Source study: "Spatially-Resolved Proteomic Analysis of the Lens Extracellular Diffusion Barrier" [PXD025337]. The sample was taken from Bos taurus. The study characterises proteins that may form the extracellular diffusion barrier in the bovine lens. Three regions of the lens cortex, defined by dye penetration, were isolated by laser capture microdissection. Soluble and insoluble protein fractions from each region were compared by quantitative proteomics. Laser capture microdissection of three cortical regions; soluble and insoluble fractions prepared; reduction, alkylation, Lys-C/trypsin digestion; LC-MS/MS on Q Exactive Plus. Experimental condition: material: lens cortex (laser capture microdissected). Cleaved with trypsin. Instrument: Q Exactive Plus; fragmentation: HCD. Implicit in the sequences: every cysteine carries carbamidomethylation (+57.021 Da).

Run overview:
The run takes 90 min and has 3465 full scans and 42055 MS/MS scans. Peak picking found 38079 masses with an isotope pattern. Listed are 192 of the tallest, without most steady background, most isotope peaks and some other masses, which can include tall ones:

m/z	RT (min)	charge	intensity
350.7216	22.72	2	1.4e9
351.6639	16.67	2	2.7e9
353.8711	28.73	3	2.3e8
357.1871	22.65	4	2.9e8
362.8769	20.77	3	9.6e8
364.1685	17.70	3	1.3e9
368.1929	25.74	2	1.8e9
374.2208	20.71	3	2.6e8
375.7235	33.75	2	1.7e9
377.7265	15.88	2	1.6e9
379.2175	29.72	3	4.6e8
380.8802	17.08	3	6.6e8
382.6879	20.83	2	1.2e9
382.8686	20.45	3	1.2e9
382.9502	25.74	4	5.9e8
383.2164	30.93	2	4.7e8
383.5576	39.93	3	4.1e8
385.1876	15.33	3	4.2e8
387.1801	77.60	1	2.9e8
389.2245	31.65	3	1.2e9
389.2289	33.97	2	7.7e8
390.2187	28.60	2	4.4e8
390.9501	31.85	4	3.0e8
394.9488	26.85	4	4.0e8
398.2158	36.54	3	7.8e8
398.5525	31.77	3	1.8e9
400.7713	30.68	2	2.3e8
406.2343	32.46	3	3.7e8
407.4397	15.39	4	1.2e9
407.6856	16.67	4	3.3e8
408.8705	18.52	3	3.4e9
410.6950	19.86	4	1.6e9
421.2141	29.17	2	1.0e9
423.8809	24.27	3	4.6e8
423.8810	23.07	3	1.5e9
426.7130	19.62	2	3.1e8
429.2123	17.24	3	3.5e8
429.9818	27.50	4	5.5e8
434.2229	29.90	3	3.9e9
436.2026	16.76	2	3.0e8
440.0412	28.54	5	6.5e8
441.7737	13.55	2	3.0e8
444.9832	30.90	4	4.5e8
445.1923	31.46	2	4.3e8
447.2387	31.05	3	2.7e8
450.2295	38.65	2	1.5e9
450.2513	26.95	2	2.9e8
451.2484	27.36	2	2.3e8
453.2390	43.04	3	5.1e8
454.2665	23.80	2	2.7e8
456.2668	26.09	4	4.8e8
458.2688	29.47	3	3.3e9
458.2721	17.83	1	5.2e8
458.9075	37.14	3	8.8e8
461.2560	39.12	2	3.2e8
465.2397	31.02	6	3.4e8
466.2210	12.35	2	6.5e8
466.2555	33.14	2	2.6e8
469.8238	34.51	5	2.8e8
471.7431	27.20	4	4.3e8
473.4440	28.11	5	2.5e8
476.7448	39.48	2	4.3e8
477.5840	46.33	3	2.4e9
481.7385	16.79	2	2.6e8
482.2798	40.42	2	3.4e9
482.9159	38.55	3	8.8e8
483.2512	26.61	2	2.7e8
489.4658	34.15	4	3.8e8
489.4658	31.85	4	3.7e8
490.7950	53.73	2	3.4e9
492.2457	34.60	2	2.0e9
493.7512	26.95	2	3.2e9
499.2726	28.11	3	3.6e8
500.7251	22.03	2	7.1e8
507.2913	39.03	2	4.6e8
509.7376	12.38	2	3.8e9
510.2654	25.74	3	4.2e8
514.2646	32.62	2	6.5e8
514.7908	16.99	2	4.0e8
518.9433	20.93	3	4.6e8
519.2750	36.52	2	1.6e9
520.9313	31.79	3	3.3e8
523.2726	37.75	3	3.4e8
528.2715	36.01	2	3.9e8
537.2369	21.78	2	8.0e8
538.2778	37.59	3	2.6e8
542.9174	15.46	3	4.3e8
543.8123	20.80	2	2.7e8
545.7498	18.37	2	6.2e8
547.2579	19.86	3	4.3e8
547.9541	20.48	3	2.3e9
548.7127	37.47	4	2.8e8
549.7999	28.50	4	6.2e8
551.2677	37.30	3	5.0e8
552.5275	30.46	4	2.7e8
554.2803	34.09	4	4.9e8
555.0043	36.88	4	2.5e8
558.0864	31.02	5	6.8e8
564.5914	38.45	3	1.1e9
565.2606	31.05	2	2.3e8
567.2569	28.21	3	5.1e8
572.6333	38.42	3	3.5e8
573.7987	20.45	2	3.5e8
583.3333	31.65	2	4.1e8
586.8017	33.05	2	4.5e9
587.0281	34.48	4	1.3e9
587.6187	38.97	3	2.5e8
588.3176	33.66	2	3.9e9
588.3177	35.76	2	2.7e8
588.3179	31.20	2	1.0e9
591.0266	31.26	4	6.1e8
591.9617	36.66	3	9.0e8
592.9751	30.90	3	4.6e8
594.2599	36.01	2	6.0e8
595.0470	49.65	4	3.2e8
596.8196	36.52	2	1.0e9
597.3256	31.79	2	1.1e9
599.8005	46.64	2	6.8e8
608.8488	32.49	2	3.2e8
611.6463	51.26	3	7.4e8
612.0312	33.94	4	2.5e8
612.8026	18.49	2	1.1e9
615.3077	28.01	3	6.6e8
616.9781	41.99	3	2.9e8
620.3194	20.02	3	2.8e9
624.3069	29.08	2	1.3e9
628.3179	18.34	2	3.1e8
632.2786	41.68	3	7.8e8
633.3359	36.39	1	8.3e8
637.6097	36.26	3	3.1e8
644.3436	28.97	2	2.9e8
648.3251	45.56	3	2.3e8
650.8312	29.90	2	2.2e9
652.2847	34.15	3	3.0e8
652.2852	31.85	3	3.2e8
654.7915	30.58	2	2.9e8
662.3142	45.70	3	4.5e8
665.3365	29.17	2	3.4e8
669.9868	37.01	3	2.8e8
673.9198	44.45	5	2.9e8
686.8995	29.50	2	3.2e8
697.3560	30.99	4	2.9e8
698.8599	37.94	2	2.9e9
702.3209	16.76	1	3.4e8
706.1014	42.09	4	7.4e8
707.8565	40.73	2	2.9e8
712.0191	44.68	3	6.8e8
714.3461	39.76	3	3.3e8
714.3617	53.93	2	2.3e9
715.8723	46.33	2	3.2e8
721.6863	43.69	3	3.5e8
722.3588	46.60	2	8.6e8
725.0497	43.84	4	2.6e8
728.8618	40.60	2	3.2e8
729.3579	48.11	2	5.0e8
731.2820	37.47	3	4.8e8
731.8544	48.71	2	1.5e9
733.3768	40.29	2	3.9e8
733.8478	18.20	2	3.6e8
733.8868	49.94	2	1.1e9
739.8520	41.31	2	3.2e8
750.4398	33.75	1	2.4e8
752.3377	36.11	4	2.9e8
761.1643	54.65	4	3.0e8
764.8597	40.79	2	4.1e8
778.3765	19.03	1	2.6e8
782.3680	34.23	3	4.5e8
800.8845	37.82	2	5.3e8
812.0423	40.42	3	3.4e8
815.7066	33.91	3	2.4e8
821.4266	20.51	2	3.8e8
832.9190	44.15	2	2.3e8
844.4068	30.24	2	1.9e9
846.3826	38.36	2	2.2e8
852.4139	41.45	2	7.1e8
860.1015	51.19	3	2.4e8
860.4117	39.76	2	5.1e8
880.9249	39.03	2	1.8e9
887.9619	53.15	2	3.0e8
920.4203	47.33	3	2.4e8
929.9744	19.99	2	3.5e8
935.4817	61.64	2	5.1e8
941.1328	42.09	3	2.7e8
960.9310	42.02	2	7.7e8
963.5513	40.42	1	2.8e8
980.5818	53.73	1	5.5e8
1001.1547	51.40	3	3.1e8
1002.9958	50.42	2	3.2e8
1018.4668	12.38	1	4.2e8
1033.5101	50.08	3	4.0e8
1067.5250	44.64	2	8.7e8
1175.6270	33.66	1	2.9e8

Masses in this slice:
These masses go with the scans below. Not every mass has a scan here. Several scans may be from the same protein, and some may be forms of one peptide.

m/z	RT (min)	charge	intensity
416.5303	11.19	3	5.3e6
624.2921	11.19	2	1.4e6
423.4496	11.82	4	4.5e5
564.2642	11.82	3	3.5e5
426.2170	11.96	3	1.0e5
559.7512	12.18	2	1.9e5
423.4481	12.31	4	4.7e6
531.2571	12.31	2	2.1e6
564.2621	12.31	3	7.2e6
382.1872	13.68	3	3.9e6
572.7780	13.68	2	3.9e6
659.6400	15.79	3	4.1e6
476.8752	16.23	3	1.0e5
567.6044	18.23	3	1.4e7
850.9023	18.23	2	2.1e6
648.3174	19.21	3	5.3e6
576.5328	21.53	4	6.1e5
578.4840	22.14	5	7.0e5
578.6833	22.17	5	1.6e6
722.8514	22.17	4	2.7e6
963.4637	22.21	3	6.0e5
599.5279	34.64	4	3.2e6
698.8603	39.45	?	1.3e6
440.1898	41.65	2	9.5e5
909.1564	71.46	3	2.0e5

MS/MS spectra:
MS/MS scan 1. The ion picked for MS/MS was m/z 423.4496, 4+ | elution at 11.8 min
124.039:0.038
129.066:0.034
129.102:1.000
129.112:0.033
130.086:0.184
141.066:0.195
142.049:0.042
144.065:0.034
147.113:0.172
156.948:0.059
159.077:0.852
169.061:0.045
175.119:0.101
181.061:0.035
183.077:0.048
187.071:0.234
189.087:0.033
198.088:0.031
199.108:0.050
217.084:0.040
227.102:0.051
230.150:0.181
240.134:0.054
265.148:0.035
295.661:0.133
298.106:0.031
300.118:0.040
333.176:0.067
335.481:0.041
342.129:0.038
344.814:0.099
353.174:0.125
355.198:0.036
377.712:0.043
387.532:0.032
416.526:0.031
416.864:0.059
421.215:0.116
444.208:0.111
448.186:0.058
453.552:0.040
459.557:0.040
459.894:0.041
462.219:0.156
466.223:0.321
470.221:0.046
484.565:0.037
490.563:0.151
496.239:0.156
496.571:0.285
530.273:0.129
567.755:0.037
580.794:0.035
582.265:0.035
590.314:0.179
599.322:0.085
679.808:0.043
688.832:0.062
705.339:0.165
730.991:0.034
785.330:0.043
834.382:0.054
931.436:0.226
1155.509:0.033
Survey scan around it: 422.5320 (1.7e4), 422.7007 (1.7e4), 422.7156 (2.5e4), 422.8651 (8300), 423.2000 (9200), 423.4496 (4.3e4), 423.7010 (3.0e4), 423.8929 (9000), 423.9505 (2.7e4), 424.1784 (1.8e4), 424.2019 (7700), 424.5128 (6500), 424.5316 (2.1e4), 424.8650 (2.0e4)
Top hit: DAQDTTKPEDKEGEK, probability 99%
Protein: Brain acid soluble protein 1 (BASP1, P80724)
Peak labels:
- 129.102: y1-H2O
- 130.086: y1-NH3
- 147.113: y1
- 159.077: a2
- 169.061: b2-H2O
- 187.071: b2
- 189.087: DT-CO internal
- 199.108: PE-CO internal
- 217.084: DT internal
- 227.102: PE internal
- 230.150: TK internal
- 295.661: y5^2+
- 298.106: b3-NH3
- 333.176: y3
- 342.129: PED internal
- 353.174: y6^2+
- 355.198: KPE internal
- 387.532: y10^3+
- 421.215: y11^3+
- 444.208: y4-H2O
- 459.557: y12^3+
- 459.894: y12^3+ isotope
- 462.219: y4
- 466.223: y8^2+
- 470.221: KPED internal
- 530.273: y9^2+
- 580.794: y10^2+
- 590.314: y5
- 679.808: b12^2+
- 688.832: y12^2+
- 705.339: y6
- 834.382: y7
- 931.436: y8

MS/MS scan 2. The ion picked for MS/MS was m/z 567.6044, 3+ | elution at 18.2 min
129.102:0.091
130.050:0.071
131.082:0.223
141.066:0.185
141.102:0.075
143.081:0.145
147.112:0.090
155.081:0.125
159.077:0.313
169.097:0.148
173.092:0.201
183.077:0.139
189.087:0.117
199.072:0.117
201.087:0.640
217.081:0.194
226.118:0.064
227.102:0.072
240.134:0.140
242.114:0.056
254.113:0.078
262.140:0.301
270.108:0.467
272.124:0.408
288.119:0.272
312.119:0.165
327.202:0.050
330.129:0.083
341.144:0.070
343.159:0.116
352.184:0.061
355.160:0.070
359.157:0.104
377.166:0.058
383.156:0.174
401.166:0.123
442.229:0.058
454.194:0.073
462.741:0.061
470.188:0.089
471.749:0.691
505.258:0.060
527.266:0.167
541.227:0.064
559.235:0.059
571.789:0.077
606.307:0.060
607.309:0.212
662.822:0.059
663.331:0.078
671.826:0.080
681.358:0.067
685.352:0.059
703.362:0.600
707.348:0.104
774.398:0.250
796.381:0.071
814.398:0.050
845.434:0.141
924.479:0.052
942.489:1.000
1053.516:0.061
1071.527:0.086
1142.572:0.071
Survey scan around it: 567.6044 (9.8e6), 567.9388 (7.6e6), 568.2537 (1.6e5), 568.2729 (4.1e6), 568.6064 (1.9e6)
Top hit: ASEAEAAEPAAPTKDDK, probability 99%
Protein: Brain acid soluble protein 1 (BASP1, P80724)
Peak labels:
- 129.102: y1-H2O
- 131.082: a2
- 141.066: b2-H2O
- 141.102: PA-CO internal
- 143.081: AA internal
- 147.112: y1
- 159.077: b2
- 169.097: PA internal
- 173.092: EA-CO internal
- 183.077: EA-H2O internal
- 189.087: y3^2+
- 199.072: SE-H2O internal
- 201.087: EA internal
- 217.081: SE internal
- 227.102: EP internal
- 240.134: PAA internal
- 254.113: AEA-H2O internal
- 262.140: y2
- 270.108: b3-H2O
- 272.124: AEA internal
- 288.119: b3
- 312.119: EAE-H2O internal
- 327.202: PTK internal
- 330.129: EAE internal
- 341.144: b4-H2O
- 343.159: AEAA internal
- 352.184: y6^2+
- 359.157: b4
- 377.166: y3
- 401.166: EAEA internal
- 442.229: PTKD internal
- 462.741: y9-H2O^2+
- 470.188: b5-H2O
- 471.749: y9^2+
- 505.258: y4
- 527.266: y10-H2O^2+
- 541.227: b6-H2O
- 559.235: b6
- 571.789: y11^2+
- 606.307: y5
- 607.309: y12^2+
- 662.822: b14^2+
- 671.826: y13^2+
- 685.352: y6-H2O
- 703.362: y6
- 707.348: y14^2+
- 774.398: y7
- 845.434: y8
- 924.479: y9-H2O
- 942.489: y9
- 1053.516: y10-H2O
- 1071.527: y10
- 1142.572: y11

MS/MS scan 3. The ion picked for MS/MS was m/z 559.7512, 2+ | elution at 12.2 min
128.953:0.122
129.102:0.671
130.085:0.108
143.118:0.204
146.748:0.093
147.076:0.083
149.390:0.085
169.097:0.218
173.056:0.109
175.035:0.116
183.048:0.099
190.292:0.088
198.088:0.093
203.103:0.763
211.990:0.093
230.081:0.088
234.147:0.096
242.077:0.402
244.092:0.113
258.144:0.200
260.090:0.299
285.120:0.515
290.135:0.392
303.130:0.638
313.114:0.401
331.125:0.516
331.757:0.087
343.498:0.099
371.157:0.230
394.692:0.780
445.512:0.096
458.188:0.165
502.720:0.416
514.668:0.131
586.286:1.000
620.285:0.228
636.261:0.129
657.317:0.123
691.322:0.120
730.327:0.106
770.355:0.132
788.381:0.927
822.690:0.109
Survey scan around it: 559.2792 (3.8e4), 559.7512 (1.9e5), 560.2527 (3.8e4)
Top hit: SDGAPASDSKPS, probability 85% or something unlisted, probability 15%
Protein: Brain acid soluble protein 1 (BASP1, P80724)
Peak labels:
- 203.103: y2
- 242.077: b3-H2O
- 244.092: DGA internal
- 260.090: b3
- 303.130: a4
- 313.114: b4-H2O
- 331.125: b4
- 371.157: PASD internal
- 394.692: y8^2+
- 458.188: PASDS internal
- 586.286: PASDSK internal
- 620.285: y6
- 691.322: y7
- 770.355: y8-H2O
- 788.381: y8

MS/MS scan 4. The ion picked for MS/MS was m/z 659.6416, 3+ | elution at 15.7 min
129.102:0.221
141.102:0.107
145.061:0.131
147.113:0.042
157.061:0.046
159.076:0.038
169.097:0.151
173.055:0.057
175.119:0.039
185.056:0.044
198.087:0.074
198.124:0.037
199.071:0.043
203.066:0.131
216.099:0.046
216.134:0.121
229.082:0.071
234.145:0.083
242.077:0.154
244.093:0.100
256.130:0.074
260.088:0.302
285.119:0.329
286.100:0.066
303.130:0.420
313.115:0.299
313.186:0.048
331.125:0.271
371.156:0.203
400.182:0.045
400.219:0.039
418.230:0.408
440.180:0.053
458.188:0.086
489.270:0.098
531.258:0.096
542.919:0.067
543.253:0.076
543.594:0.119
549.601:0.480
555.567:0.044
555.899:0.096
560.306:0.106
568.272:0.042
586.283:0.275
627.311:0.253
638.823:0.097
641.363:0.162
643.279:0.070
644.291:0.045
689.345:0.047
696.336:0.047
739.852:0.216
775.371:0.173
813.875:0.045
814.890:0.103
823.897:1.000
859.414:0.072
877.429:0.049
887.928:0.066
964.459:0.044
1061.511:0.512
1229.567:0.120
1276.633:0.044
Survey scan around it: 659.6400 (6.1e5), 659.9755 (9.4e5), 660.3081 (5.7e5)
Compared with scan 3, this peptide measures about 858.42 Da heavier. Recurring here: scan 3's b3 and b4. Moved by the same mass, divided by the ion's charge: scan 3's y2 to 1061.511 (y11 here), y8^2+ to 823.897 (y17^2+ here).
Top hit: SDGAPASDSKPSSTEAAPSSK, probability 99%
Protein: Brain acid soluble protein 1 (BASP1, P80724)
Peak labels:
- 129.102: y1-H2O
- 141.102: AP-CO internal
- 145.061: DG-CO internal
- 147.113: y1
- 159.076: AS internal
- 169.097: AP internal
- 173.055: DG internal
- 185.056: b2-H2O
- 203.066: b2
- 216.134: y2-H2O
- 234.145: y2
- 242.077: b3-H2O
- 244.093: DGA internal
- 256.130: PAS internal
- 260.088: b3
- 303.130: a4
- 313.115: b4-H2O
- 313.186: SKP internal
- 331.125: b4
- 371.156: PASD internal
- 400.219: y4-H2O
- 418.230: y4
- 458.188: PASDS internal
- 489.270: y5
- 531.258: y11^2+
- 560.306: y6
- 586.283: PASDSK internal
- 638.823: y13^2+
- 689.345: y7
- 696.336: y14^2+
- 739.852: y15^2+
- 775.371: y16^2+
- 814.890: y17-H2O^2+
- 823.897: y17^2+
- 859.414: y18^2+
- 877.429: y9
- 887.928: y19^2+
- 964.459: y10
- 1061.511: y11
- 1276.633: y13

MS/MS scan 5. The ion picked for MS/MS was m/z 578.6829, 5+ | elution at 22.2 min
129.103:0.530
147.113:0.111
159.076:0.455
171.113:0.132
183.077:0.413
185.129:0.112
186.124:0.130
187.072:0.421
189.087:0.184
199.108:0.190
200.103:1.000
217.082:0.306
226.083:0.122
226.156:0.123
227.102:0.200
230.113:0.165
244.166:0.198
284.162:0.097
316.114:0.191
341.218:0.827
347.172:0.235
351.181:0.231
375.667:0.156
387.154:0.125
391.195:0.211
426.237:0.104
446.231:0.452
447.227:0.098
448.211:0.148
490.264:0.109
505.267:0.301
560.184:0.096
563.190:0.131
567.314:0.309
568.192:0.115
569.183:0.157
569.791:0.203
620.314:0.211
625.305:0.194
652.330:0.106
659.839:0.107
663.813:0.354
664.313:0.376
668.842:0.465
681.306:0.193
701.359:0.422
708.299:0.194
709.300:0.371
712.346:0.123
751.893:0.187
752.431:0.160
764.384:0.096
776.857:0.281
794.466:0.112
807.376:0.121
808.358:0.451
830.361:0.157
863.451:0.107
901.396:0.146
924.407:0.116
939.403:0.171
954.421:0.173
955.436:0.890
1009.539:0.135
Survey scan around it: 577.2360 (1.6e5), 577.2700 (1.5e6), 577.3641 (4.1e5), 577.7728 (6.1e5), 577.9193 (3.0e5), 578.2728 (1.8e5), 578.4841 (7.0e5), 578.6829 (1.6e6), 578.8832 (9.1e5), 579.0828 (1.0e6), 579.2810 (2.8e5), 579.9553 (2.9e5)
Top hit: DAEAAKEDAPKAEPEPTEGAEGKPEPPK isolated at M+1, probability 99%
Protein: Brain acid soluble protein 1 (BASP1, P80724)
Peak labels:
- 129.103: y1-H2O
- 147.113: y1
- 159.076: a2
- 171.113: y3^2+
- 187.072: b2
- 226.156: y2-H2O
- 244.166: y2
- 284.162: y5^2+
- 316.114: b3
- 341.218: y3
- 387.154: b4
- 426.237: PKAE internal
- 446.231: y13^3+
- 505.267: y10^2+
- 567.314: y5
- 569.791: y11^2+
- 620.314: y12^2+
- 652.330: PKAEPE internal
- 659.839: y13-H2O^2+
- 663.813: b13^2+
- 664.313: b13^2+ isotope
- 668.842: y13^2+
- 712.346: b14^2+
- 752.431: y7
- 776.857: b15^2+
- 830.361: b8
- 901.396: b9
- 1009.539: y10

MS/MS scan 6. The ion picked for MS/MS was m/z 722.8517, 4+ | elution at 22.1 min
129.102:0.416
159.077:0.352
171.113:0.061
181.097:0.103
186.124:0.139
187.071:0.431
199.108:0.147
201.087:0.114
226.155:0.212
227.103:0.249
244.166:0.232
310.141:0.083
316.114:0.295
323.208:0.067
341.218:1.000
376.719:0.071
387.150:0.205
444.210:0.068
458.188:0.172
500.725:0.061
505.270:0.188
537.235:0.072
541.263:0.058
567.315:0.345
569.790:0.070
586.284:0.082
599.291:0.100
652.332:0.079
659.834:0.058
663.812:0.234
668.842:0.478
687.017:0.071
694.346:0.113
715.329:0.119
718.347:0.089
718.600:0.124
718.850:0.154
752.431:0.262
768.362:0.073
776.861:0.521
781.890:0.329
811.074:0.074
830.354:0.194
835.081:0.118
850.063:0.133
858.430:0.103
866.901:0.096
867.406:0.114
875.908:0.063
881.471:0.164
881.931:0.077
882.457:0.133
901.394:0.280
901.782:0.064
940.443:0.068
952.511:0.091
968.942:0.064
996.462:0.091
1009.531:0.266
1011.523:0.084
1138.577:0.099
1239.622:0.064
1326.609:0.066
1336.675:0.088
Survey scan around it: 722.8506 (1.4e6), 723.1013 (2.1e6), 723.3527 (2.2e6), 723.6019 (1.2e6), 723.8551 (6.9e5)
Top hit: DAEAAKEDAPKAEPEPTEGAEGKPEPPK, probability 99%
Protein: Brain acid soluble protein 1 (BASP1, P80724)
Peak labels:
- 129.102: y1-H2O
- 159.077: a2
- 171.113: y3^2+
- 181.097: PT-H2O internal
- 186.124: GK internal
- 187.071: b2
- 199.108: PT internal
- 201.087: AE internal
- 226.155: y2-H2O
- 227.103: EP internal
- 244.166: y2
- 316.114: b3
- 323.208: y3-H2O
- 341.218: y3
- 376.719: y7^2+
- 387.150: b4
- 444.210: AKED internal
- 458.188: b5
- 505.270: y10^2+
- 567.315: y5
- 569.790: y11^2+
- 586.284: b6
- 599.291: b12^2+
- 652.332: PKAEPE internal
- 659.834: y13-H2O^2+
- 663.812: b13^2+
- 668.842: y13^2+
- 687.017: y20^3+
- 715.329: b7
- 718.347: precursor-H2O^4+
- 718.600: precursor-NH3^4+
- 718.850: precursor-NH3^4+ isotope
- 752.431: y7
- 776.861: b15^2+
- 781.890: y15^2+
- 811.074: y23^3+
- 830.354: b8
- 850.063: b25^3+
- 858.430: y25^3+
- 866.901: b17-H2O^2+
- 867.406: b17-H2O^2+ isotope
- 875.908: b17^2+
- 881.471: y8
- 881.931: y17^2+
- 901.394: b9
- 952.511: y9
- 968.942: b19^2+
- 1009.531: y10
- 1138.577: y11
- 1239.622: y12
- 1326.609: b13
- 1336.675: y13

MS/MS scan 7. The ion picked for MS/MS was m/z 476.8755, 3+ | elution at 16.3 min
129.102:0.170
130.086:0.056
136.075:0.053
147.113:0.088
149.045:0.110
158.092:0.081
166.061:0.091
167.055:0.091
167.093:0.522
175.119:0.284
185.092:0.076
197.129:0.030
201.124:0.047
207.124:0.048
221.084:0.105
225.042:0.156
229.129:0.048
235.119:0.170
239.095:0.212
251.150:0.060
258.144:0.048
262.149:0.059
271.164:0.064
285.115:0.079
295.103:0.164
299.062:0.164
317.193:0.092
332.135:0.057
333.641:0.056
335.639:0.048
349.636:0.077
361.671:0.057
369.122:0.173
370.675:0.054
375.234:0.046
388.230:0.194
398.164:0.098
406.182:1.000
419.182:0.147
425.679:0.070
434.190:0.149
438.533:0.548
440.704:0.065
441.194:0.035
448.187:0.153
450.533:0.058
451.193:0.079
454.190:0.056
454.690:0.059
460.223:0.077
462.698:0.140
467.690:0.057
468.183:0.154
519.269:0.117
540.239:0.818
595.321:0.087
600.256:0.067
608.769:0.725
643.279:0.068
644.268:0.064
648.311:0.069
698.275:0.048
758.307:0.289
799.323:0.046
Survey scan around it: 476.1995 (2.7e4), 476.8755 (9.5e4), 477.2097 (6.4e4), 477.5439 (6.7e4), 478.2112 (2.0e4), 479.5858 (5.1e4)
Top hit: DPHCRDEMAAAR, probability 99%
Protein: Catenin alpha-2 (CTNNA2, G3N2U8)
Peak labels:
- 158.092: y1-NH3
- 175.119: y1
- 185.092: a2
- 229.129: y2-NH3
- 317.193: y3
- 332.135: b3-H2O
- 333.641: b5^2+
- 388.230: y4
- 406.182: y10^3+
- 438.533: y11^3+
- 460.223: y8^2+
- 519.269: y5
- 540.239: y9^2+
- 600.256: y10-NH3^2+
- 608.769: y10^2+
- 648.311: y6

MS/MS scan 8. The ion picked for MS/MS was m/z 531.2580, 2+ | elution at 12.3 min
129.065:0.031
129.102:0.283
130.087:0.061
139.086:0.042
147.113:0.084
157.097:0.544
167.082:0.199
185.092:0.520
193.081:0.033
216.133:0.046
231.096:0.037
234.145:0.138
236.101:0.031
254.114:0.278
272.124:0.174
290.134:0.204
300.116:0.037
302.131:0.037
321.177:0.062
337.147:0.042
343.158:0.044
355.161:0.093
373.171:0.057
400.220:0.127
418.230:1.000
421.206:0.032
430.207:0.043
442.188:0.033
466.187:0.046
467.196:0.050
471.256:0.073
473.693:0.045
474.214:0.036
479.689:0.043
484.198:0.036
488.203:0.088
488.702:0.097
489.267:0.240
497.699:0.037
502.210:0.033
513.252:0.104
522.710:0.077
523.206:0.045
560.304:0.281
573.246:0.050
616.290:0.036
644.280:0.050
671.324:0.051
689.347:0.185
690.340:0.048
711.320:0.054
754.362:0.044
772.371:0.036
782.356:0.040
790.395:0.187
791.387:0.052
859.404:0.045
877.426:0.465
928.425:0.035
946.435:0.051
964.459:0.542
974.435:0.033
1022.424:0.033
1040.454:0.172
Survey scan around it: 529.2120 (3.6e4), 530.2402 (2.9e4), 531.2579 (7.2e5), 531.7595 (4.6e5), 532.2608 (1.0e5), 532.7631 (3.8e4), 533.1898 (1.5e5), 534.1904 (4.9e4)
Relative to scan 4, the neutral mass is about 915.40 Da lighter. Shared peaks include that scan's y1, y2, y4, y5, y6, y7, y9 and y10.
Top hit: PSSTEAAPSSK, probability 99%
Protein: Brain acid soluble protein 1 (BASP1, P80724)
Peak labels:
- 129.102: y1-H2O
- 130.087: y1-NH3
- 147.113: y1
- 157.097: a2
- 167.082: b2-H2O
- 185.092: b2
- 216.133: y2-H2O
- 231.096: TE internal
- 234.145: y2
- 254.114: b3-H2O
- 272.124: b3
- 321.177: y3
- 355.161: b4-H2O
- 373.171: b4
- 400.220: y4-H2O
- 418.230: y4
- 430.207: y9-H2O^2+
- 471.256: y5-H2O
- 489.267: y5
- 502.210: b5
- 560.304: y6
- 573.246: b6
- 689.347: y7
- 790.395: y8
- 877.426: y9
- 964.459: y10

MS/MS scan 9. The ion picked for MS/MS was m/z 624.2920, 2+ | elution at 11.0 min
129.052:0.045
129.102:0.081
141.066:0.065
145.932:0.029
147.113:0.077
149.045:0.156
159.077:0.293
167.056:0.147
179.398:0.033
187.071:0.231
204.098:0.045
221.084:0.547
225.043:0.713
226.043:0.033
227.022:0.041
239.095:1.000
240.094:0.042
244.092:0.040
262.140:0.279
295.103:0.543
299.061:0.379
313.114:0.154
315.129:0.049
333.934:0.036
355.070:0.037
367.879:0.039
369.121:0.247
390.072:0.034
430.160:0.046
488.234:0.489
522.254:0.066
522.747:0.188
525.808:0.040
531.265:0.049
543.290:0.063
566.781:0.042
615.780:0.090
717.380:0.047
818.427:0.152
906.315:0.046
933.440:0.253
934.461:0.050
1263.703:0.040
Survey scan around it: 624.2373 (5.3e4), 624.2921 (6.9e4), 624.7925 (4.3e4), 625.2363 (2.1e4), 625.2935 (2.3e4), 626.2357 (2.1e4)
Compared with scan 1, the neutral mass is about 443.20 Da lighter. Shared peaks include that scan's b2 and y1. Shifted by that mass: scan 1's y6 to 262.140 (y2 here), y8 to 488.234 (y4 here).
Top hit: DAQDTTKPEDK, probability 99%
Protein: Brain acid soluble protein 1 (BASP1, P80724)
Peak labels:
- 129.102: y1-H2O
- 147.113: y1
- 159.077: a2
- 187.071: b2
- 262.140: y2
- 315.129: b3
- 430.160: b4
- 488.234: y4
- 522.254: y9-H2O^2+
- 522.747: y9-NH3^2+
- 531.265: y9^2+
- 566.781: y10^2+
- 615.780: precursor-NH3^2+
- 717.380: y6
- 818.427: y7
- 933.440: y8

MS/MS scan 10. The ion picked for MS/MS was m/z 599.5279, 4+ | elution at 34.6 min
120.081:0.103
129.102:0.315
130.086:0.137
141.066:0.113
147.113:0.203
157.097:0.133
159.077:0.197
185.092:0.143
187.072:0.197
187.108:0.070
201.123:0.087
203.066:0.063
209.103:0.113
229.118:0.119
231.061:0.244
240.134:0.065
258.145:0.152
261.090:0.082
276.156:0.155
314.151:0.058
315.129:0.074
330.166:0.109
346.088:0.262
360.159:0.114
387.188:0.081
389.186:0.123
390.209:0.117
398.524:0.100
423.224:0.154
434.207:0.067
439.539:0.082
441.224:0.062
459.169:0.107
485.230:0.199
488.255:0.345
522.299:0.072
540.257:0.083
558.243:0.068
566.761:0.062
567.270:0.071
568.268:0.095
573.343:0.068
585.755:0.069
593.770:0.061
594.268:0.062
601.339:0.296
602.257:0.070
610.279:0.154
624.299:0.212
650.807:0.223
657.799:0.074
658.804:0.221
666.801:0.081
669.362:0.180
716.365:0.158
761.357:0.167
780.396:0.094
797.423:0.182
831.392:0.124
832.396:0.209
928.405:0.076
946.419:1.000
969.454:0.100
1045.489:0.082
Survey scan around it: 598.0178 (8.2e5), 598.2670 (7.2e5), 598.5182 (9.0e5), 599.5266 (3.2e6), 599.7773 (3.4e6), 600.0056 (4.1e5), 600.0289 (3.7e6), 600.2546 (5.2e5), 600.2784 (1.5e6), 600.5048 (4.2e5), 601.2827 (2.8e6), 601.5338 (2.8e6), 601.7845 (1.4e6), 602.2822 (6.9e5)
Top hit: unknown

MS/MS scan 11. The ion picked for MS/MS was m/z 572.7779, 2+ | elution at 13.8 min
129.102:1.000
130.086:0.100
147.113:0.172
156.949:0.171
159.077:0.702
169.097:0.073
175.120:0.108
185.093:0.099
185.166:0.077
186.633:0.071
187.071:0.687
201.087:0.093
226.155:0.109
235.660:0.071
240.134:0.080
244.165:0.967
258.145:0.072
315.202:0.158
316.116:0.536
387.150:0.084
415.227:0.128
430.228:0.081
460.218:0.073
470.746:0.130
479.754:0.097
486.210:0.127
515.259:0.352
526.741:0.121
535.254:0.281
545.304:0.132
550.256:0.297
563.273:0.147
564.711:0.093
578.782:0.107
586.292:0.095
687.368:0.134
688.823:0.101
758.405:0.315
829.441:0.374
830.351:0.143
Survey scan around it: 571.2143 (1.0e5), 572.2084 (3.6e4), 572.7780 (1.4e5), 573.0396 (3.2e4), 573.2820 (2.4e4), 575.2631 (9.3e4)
Compared with scan 6, this peptide measures about 1743.84 Da lighter. Shared peaks include scan 6's b2, b3, b4, b8 and y2.
Top hit: DAEAAKEDAPK, probability 99%
Protein: Brain acid soluble protein 1 (BASP1, P80724)
Peak labels:
- 129.102: y1-H2O
- 130.086: y1-NH3
- 147.113: y1
- 159.077: a2
- 169.097: AP internal
- 187.071: b2
- 201.087: AE internal
- 226.155: y2-H2O
- 240.134: KE-H2O internal
- 244.165: y2
- 258.145: KE internal
- 315.202: y3
- 316.116: b3
- 387.150: b4
- 415.227: y8^2+
- 430.228: y4
- 470.746: y9-H2O^2+
- 515.259: y10^2+
- 687.368: y6
- 758.405: y7
- 829.441: y8
- 830.351: b8

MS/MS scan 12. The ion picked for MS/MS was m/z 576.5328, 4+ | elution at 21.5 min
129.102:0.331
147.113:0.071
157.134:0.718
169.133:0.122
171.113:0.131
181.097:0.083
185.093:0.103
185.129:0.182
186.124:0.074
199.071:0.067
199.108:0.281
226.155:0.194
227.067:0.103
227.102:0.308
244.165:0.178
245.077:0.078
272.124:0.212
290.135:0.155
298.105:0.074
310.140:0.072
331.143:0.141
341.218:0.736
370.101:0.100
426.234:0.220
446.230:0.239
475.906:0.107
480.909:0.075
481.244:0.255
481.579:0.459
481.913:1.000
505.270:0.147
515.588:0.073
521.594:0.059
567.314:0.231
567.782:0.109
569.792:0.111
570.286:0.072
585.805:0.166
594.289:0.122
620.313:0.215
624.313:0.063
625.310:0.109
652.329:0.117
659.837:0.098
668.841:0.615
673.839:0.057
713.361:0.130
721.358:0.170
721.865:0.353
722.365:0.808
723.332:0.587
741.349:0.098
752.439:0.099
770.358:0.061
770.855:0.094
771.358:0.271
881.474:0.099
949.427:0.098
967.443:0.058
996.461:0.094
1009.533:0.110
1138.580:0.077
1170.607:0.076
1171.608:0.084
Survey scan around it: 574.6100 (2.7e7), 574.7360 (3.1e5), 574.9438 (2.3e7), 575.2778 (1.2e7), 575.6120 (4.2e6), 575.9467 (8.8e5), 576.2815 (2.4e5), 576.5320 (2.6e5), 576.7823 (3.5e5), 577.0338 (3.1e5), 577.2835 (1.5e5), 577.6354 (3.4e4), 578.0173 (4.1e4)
Compared with scan 6, this peptide measures about 585.28 Da lighter. Shared peaks include scan 6's y5, y7, y8, y10, y10^2+, y11, y11^2+ and y13^2+. Moved by the same mass: that scan's b8 to 245.077 (b2 here), b13 to 741.349 (b7 here).
Top hit: EDAPKAEPEPTEGAEGKPEPPK, probability 99%
Protein: Brain acid soluble protein 1 (BASP1, P80724)
Peak labels:
- 129.102: y1-H2O
- 147.113: y1
- 171.113: y3^2+
- 226.155: y2-H2O
- 227.067: b2-H2O
- 244.165: y2
- 245.077: b2
- 298.105: b3-H2O
- 341.218: y3
- 426.234: PKAE internal
- 446.230: y13^3+
- 505.270: y10^2+
- 521.594: y15^3+
- 567.314: y5
- 569.792: y11^2+
- 594.289: b6-H2O
- 620.313: y12^2+
- 652.329: PKAEPE internal
- 659.837: y13-H2O^2+
- 668.841: y13^2+
- 723.332: b7-H2O
- 741.349: b7
- 752.439: y7
- 881.474: y8
- 949.427: b9-H2O
- 967.443: b9
- 1009.533: y10
- 1138.580: y11

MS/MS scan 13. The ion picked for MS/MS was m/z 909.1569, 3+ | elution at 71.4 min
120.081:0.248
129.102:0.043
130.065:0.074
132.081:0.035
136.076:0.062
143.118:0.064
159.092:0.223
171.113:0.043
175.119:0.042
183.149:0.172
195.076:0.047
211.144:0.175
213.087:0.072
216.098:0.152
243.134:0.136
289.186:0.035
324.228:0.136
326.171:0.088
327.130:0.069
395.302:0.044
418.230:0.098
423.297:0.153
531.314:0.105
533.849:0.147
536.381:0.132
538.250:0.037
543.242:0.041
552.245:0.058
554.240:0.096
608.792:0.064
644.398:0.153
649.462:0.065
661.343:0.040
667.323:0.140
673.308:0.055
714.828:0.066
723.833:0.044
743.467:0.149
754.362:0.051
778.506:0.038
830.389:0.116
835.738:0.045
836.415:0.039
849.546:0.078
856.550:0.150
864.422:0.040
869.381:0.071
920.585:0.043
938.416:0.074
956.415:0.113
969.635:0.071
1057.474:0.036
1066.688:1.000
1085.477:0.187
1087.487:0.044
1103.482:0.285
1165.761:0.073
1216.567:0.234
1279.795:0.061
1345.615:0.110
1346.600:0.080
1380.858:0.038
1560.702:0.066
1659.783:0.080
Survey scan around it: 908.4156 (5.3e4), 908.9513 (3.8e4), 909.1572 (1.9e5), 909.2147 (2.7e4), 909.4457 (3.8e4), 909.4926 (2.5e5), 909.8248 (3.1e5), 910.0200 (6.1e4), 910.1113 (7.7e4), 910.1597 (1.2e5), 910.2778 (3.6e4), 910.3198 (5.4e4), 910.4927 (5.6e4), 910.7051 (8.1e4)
Top hit: AVMDHISDSFLETNVPLLVLIEAAK, probability 99%
Protein: Catenin alpha-2 (CTNNA2, G3N2U8)
Peak labels:
- 120.081: imm F
- 129.102: y1-H2O
- 143.118: a2
- 171.113: b2
- 183.149: PL-CO internal
- 211.144: PL internal
- 216.098: TN internal
- 243.134: LE internal
- 289.186: y3
- 324.228: PLL internal
- 418.230: y4
- 423.297: VPLL internal
- 531.314: y5
- 533.849: y10^2+
- 536.381: PLLVL internal
- 543.242: b10-H2O^2+
- 552.245: b10^2+
- 554.240: b5
- 608.792: b11^2+
- 644.398: y6
- 649.462: PLLVLI internal
- 667.323: b6
- 673.308: b12^2+
- 714.828: b13-H2O^2+
- 723.833: b13^2+
- 743.467: y7
- 754.362: b7
- 830.389: b15^2+
- 856.550: y8
- 869.381: b8
- 956.415: b9
- 969.635: y9
- 1066.688: y10
- 1085.477: b10-H2O
- 1103.482: b10
- 1165.761: y11
- 1216.567: b11
- 1279.795: y12
- 1345.615: b12
- 1380.858: y13
- 1560.702: b14
- 1659.783: b15

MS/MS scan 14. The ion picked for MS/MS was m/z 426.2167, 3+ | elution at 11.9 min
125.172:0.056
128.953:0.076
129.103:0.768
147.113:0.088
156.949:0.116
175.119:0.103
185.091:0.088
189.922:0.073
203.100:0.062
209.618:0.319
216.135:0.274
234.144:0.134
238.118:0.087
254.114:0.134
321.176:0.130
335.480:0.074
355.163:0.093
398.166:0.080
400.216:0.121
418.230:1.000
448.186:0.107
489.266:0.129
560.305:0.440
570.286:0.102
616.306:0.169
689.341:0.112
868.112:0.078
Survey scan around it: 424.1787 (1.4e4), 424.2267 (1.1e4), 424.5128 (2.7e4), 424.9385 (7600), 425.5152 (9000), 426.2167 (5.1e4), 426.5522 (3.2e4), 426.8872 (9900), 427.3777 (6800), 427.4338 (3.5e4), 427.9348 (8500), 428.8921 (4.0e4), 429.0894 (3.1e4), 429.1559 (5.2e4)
Compared with scan 8, the neutral mass is about 215.13 Da heavier. Shared peaks include scan 8's y1, y2, y3, y4, y5, y6 and y7. Shifted by that mass: scan 8's b2 to 400.216 (b4 here).
Top hit: SKPSSTEAAPSSK, probability 99%
Protein: Brain acid soluble protein 1 (BASP1, P80724)
Peak labels:
- 129.103: y1-H2O
- 147.113: y1
- 185.091: PS internal
- 209.618: y4^2+
- 216.135: b2
- 234.144: y2
- 321.176: y3
- 400.216: b4
- 418.230: y4
- 489.266: y5
- 560.305: y6
- 570.286: b6-H2O
- 689.341: y7

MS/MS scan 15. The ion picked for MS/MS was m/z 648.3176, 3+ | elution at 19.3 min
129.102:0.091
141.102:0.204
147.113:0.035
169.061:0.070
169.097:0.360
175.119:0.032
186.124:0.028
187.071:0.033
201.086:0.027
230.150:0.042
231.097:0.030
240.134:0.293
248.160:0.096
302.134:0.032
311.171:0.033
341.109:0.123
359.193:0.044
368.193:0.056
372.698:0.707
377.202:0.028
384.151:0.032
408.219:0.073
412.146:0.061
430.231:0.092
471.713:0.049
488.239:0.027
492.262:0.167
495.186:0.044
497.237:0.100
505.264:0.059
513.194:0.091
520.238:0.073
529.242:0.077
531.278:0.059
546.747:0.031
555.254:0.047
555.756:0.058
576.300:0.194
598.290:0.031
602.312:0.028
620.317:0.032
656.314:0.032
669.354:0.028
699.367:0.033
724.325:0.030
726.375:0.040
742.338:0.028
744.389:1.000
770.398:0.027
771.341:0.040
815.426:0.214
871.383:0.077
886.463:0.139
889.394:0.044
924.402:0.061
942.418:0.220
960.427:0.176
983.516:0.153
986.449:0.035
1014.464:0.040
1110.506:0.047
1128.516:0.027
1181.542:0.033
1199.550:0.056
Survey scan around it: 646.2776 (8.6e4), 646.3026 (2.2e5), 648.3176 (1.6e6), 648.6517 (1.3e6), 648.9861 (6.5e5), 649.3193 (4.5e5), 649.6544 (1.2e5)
Top hit: EGGDATKTEAPAAPAAQETK, probability 99%
Protein: Brain acid soluble protein 1 (BASP1, P80724)
Peak labels:
- 129.102: y1-H2O
- 141.102: AP-CO internal
- 147.113: y1
- 169.061: b2-H2O
- 169.097: AP internal
- 187.071: b2
- 201.086: EA internal
- 230.150: y2-H2O
- 231.097: TE internal
- 240.134: APA internal
- 248.160: y2
- 302.134: TEA internal
- 311.171: APAA internal
- 341.109: b4-H2O
- 359.193: y3-H2O
- 368.193: PAAQ internal
- 372.698: y7^2+
- 377.202: y3
- 408.219: y8^2+
- 412.146: b5-H2O
- 430.231: KTEA internal
- 471.713: b10-H2O^2+
- 488.239: y4-NH3
- 492.262: y10^2+
- 497.237: PAAQE internal
- 505.264: y4
- 513.194: b6-H2O
- 520.238: b11-H2O^2+
- 529.242: b11^2+
- 555.756: b12-H2O^2+
- 576.300: y5
- 726.375: y7-H2O
- 742.338: b8-H2O
- 744.389: y7
- 815.426: y8
- 871.383: b9-H2O
- 886.463: y9
- 889.394: b9
- 942.418: b10-H2O
- 960.427: b10
- 983.516: y10
- 1110.506: b12-H2O
- 1128.516: b12
- 1181.542: b13-H2O
- 1199.550: b13

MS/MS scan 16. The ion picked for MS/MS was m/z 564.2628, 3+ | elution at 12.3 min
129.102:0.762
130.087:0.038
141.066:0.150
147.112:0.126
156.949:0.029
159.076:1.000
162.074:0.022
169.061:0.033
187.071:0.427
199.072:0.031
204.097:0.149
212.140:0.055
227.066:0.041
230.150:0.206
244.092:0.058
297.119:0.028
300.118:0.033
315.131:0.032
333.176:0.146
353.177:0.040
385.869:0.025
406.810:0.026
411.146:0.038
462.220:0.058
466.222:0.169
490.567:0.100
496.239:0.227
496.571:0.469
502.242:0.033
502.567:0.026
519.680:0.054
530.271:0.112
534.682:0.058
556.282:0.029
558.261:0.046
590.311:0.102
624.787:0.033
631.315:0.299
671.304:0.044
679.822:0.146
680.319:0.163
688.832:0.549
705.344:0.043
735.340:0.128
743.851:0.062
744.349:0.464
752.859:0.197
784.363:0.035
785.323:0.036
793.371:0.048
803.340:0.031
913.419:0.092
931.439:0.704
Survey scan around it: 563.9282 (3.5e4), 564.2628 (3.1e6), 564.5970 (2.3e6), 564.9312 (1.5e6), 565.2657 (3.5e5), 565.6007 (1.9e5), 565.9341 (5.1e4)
The same neutral mass as scan 1, at another charge. The peaks in common include that scan's y4, y5, y6, y6^2+, y8, y8^2+, y9^2+ and y12^2+.
Top hit: DAQDTTKPEDKEGEK, probability 99%
Protein: Brain acid soluble protein 1 (BASP1, P80724)
Peak labels:
- 129.102: y1-H2O
- 130.087: y1-NH3
- 147.112: y1
- 159.076: a2
- 169.061: b2-H2O
- 187.071: b2
- 212.140: TK-H2O internal
- 230.150: TK internal
- 244.092: QD internal
- 297.119: b3-H2O
- 315.131: b3
- 333.176: y3
- 353.177: y6^2+
- 462.220: y4
- 466.222: y8^2+
- 502.242: y13^3+
- 530.271: y9^2+
- 558.261: precursor-H2O^3+
- 590.311: y5
- 631.315: y11^2+
- 671.304: b12-NH3^2+
- 679.822: y12-H2O^2+
- 680.319: y12-NH3^2+
- 688.832: y12^2+
- 705.344: y6
- 743.851: y13-H2O^2+
- 744.349: y13-NH3^2+
- 752.859: y13^2+
- 913.419: y8-H2O
- 931.439: y8

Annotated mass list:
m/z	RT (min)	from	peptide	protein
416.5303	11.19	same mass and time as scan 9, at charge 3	DAQDTTKPEDK	BASP1
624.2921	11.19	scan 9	DAQDTTKPEDK	BASP1
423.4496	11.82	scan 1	DAQDTTKPEDKEGEK	BASP1
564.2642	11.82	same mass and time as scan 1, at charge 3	DAQDTTKPEDKEGEK	BASP1
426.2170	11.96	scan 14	SKPSSTEAAPSSK	BASP1
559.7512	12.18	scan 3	SDGAPASDSKPS	BASP1
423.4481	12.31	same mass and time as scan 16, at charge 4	DAQDTTKPEDKEGEK	BASP1
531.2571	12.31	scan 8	PSSTEAAPSSK	BASP1
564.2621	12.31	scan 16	DAQDTTKPEDKEGEK	BASP1
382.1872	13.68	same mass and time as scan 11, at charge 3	DAEAAKEDAPK	BASP1
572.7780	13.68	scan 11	DAEAAKEDAPK	BASP1
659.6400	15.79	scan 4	SDGAPASDSKPSSTEAAPSSK	BASP1
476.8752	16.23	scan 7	DPHCRDEMAAAR	CTNNA2
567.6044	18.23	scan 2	ASEAEAAEPAAPTKDDK	BASP1
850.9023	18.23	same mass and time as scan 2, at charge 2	ASEAEAAEPAAPTKDDK	BASP1
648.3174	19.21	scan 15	EGGDATKTEAPAAPAAQETK	BASP1
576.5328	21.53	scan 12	EDAPKAEPEPTEGAEGKPEPPK	BASP1
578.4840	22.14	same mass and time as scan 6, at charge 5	DAEAAKEDAPKAEPEPTEGAEGKPEPPK	BASP1
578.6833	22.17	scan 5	DAEAAKEDAPKAEPEPTEGAEGKPEPPK isolated at M+1	BASP1
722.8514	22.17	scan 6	DAEAAKEDAPKAEPEPTEGAEGKPEPPK	BASP1
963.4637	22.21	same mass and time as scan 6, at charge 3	DAEAAKEDAPKAEPEPTEGAEGKPEPPK	BASP1
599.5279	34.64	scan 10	not assigned	-
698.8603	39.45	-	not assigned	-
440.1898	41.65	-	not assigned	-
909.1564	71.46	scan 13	AVMDHISDSFLETNVPLLVLIEAAK	CTNNA2

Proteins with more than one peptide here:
- Scans 1, 2, 3, 4, 5, 6, 8, 9, 11, 12, 14, 15 and 16: 11 peptides of Brain acid soluble protein 1 (BASP1, P80724). These scans cover residues 62-104, 125-141 and 144-184 of its 227 residues.
- Scans 7 and 13: 2 peptides of Catenin alpha-2 (CTNNA2, G3N2U8). These scans cover residues 199-210 and 383-407 of its 992 residues.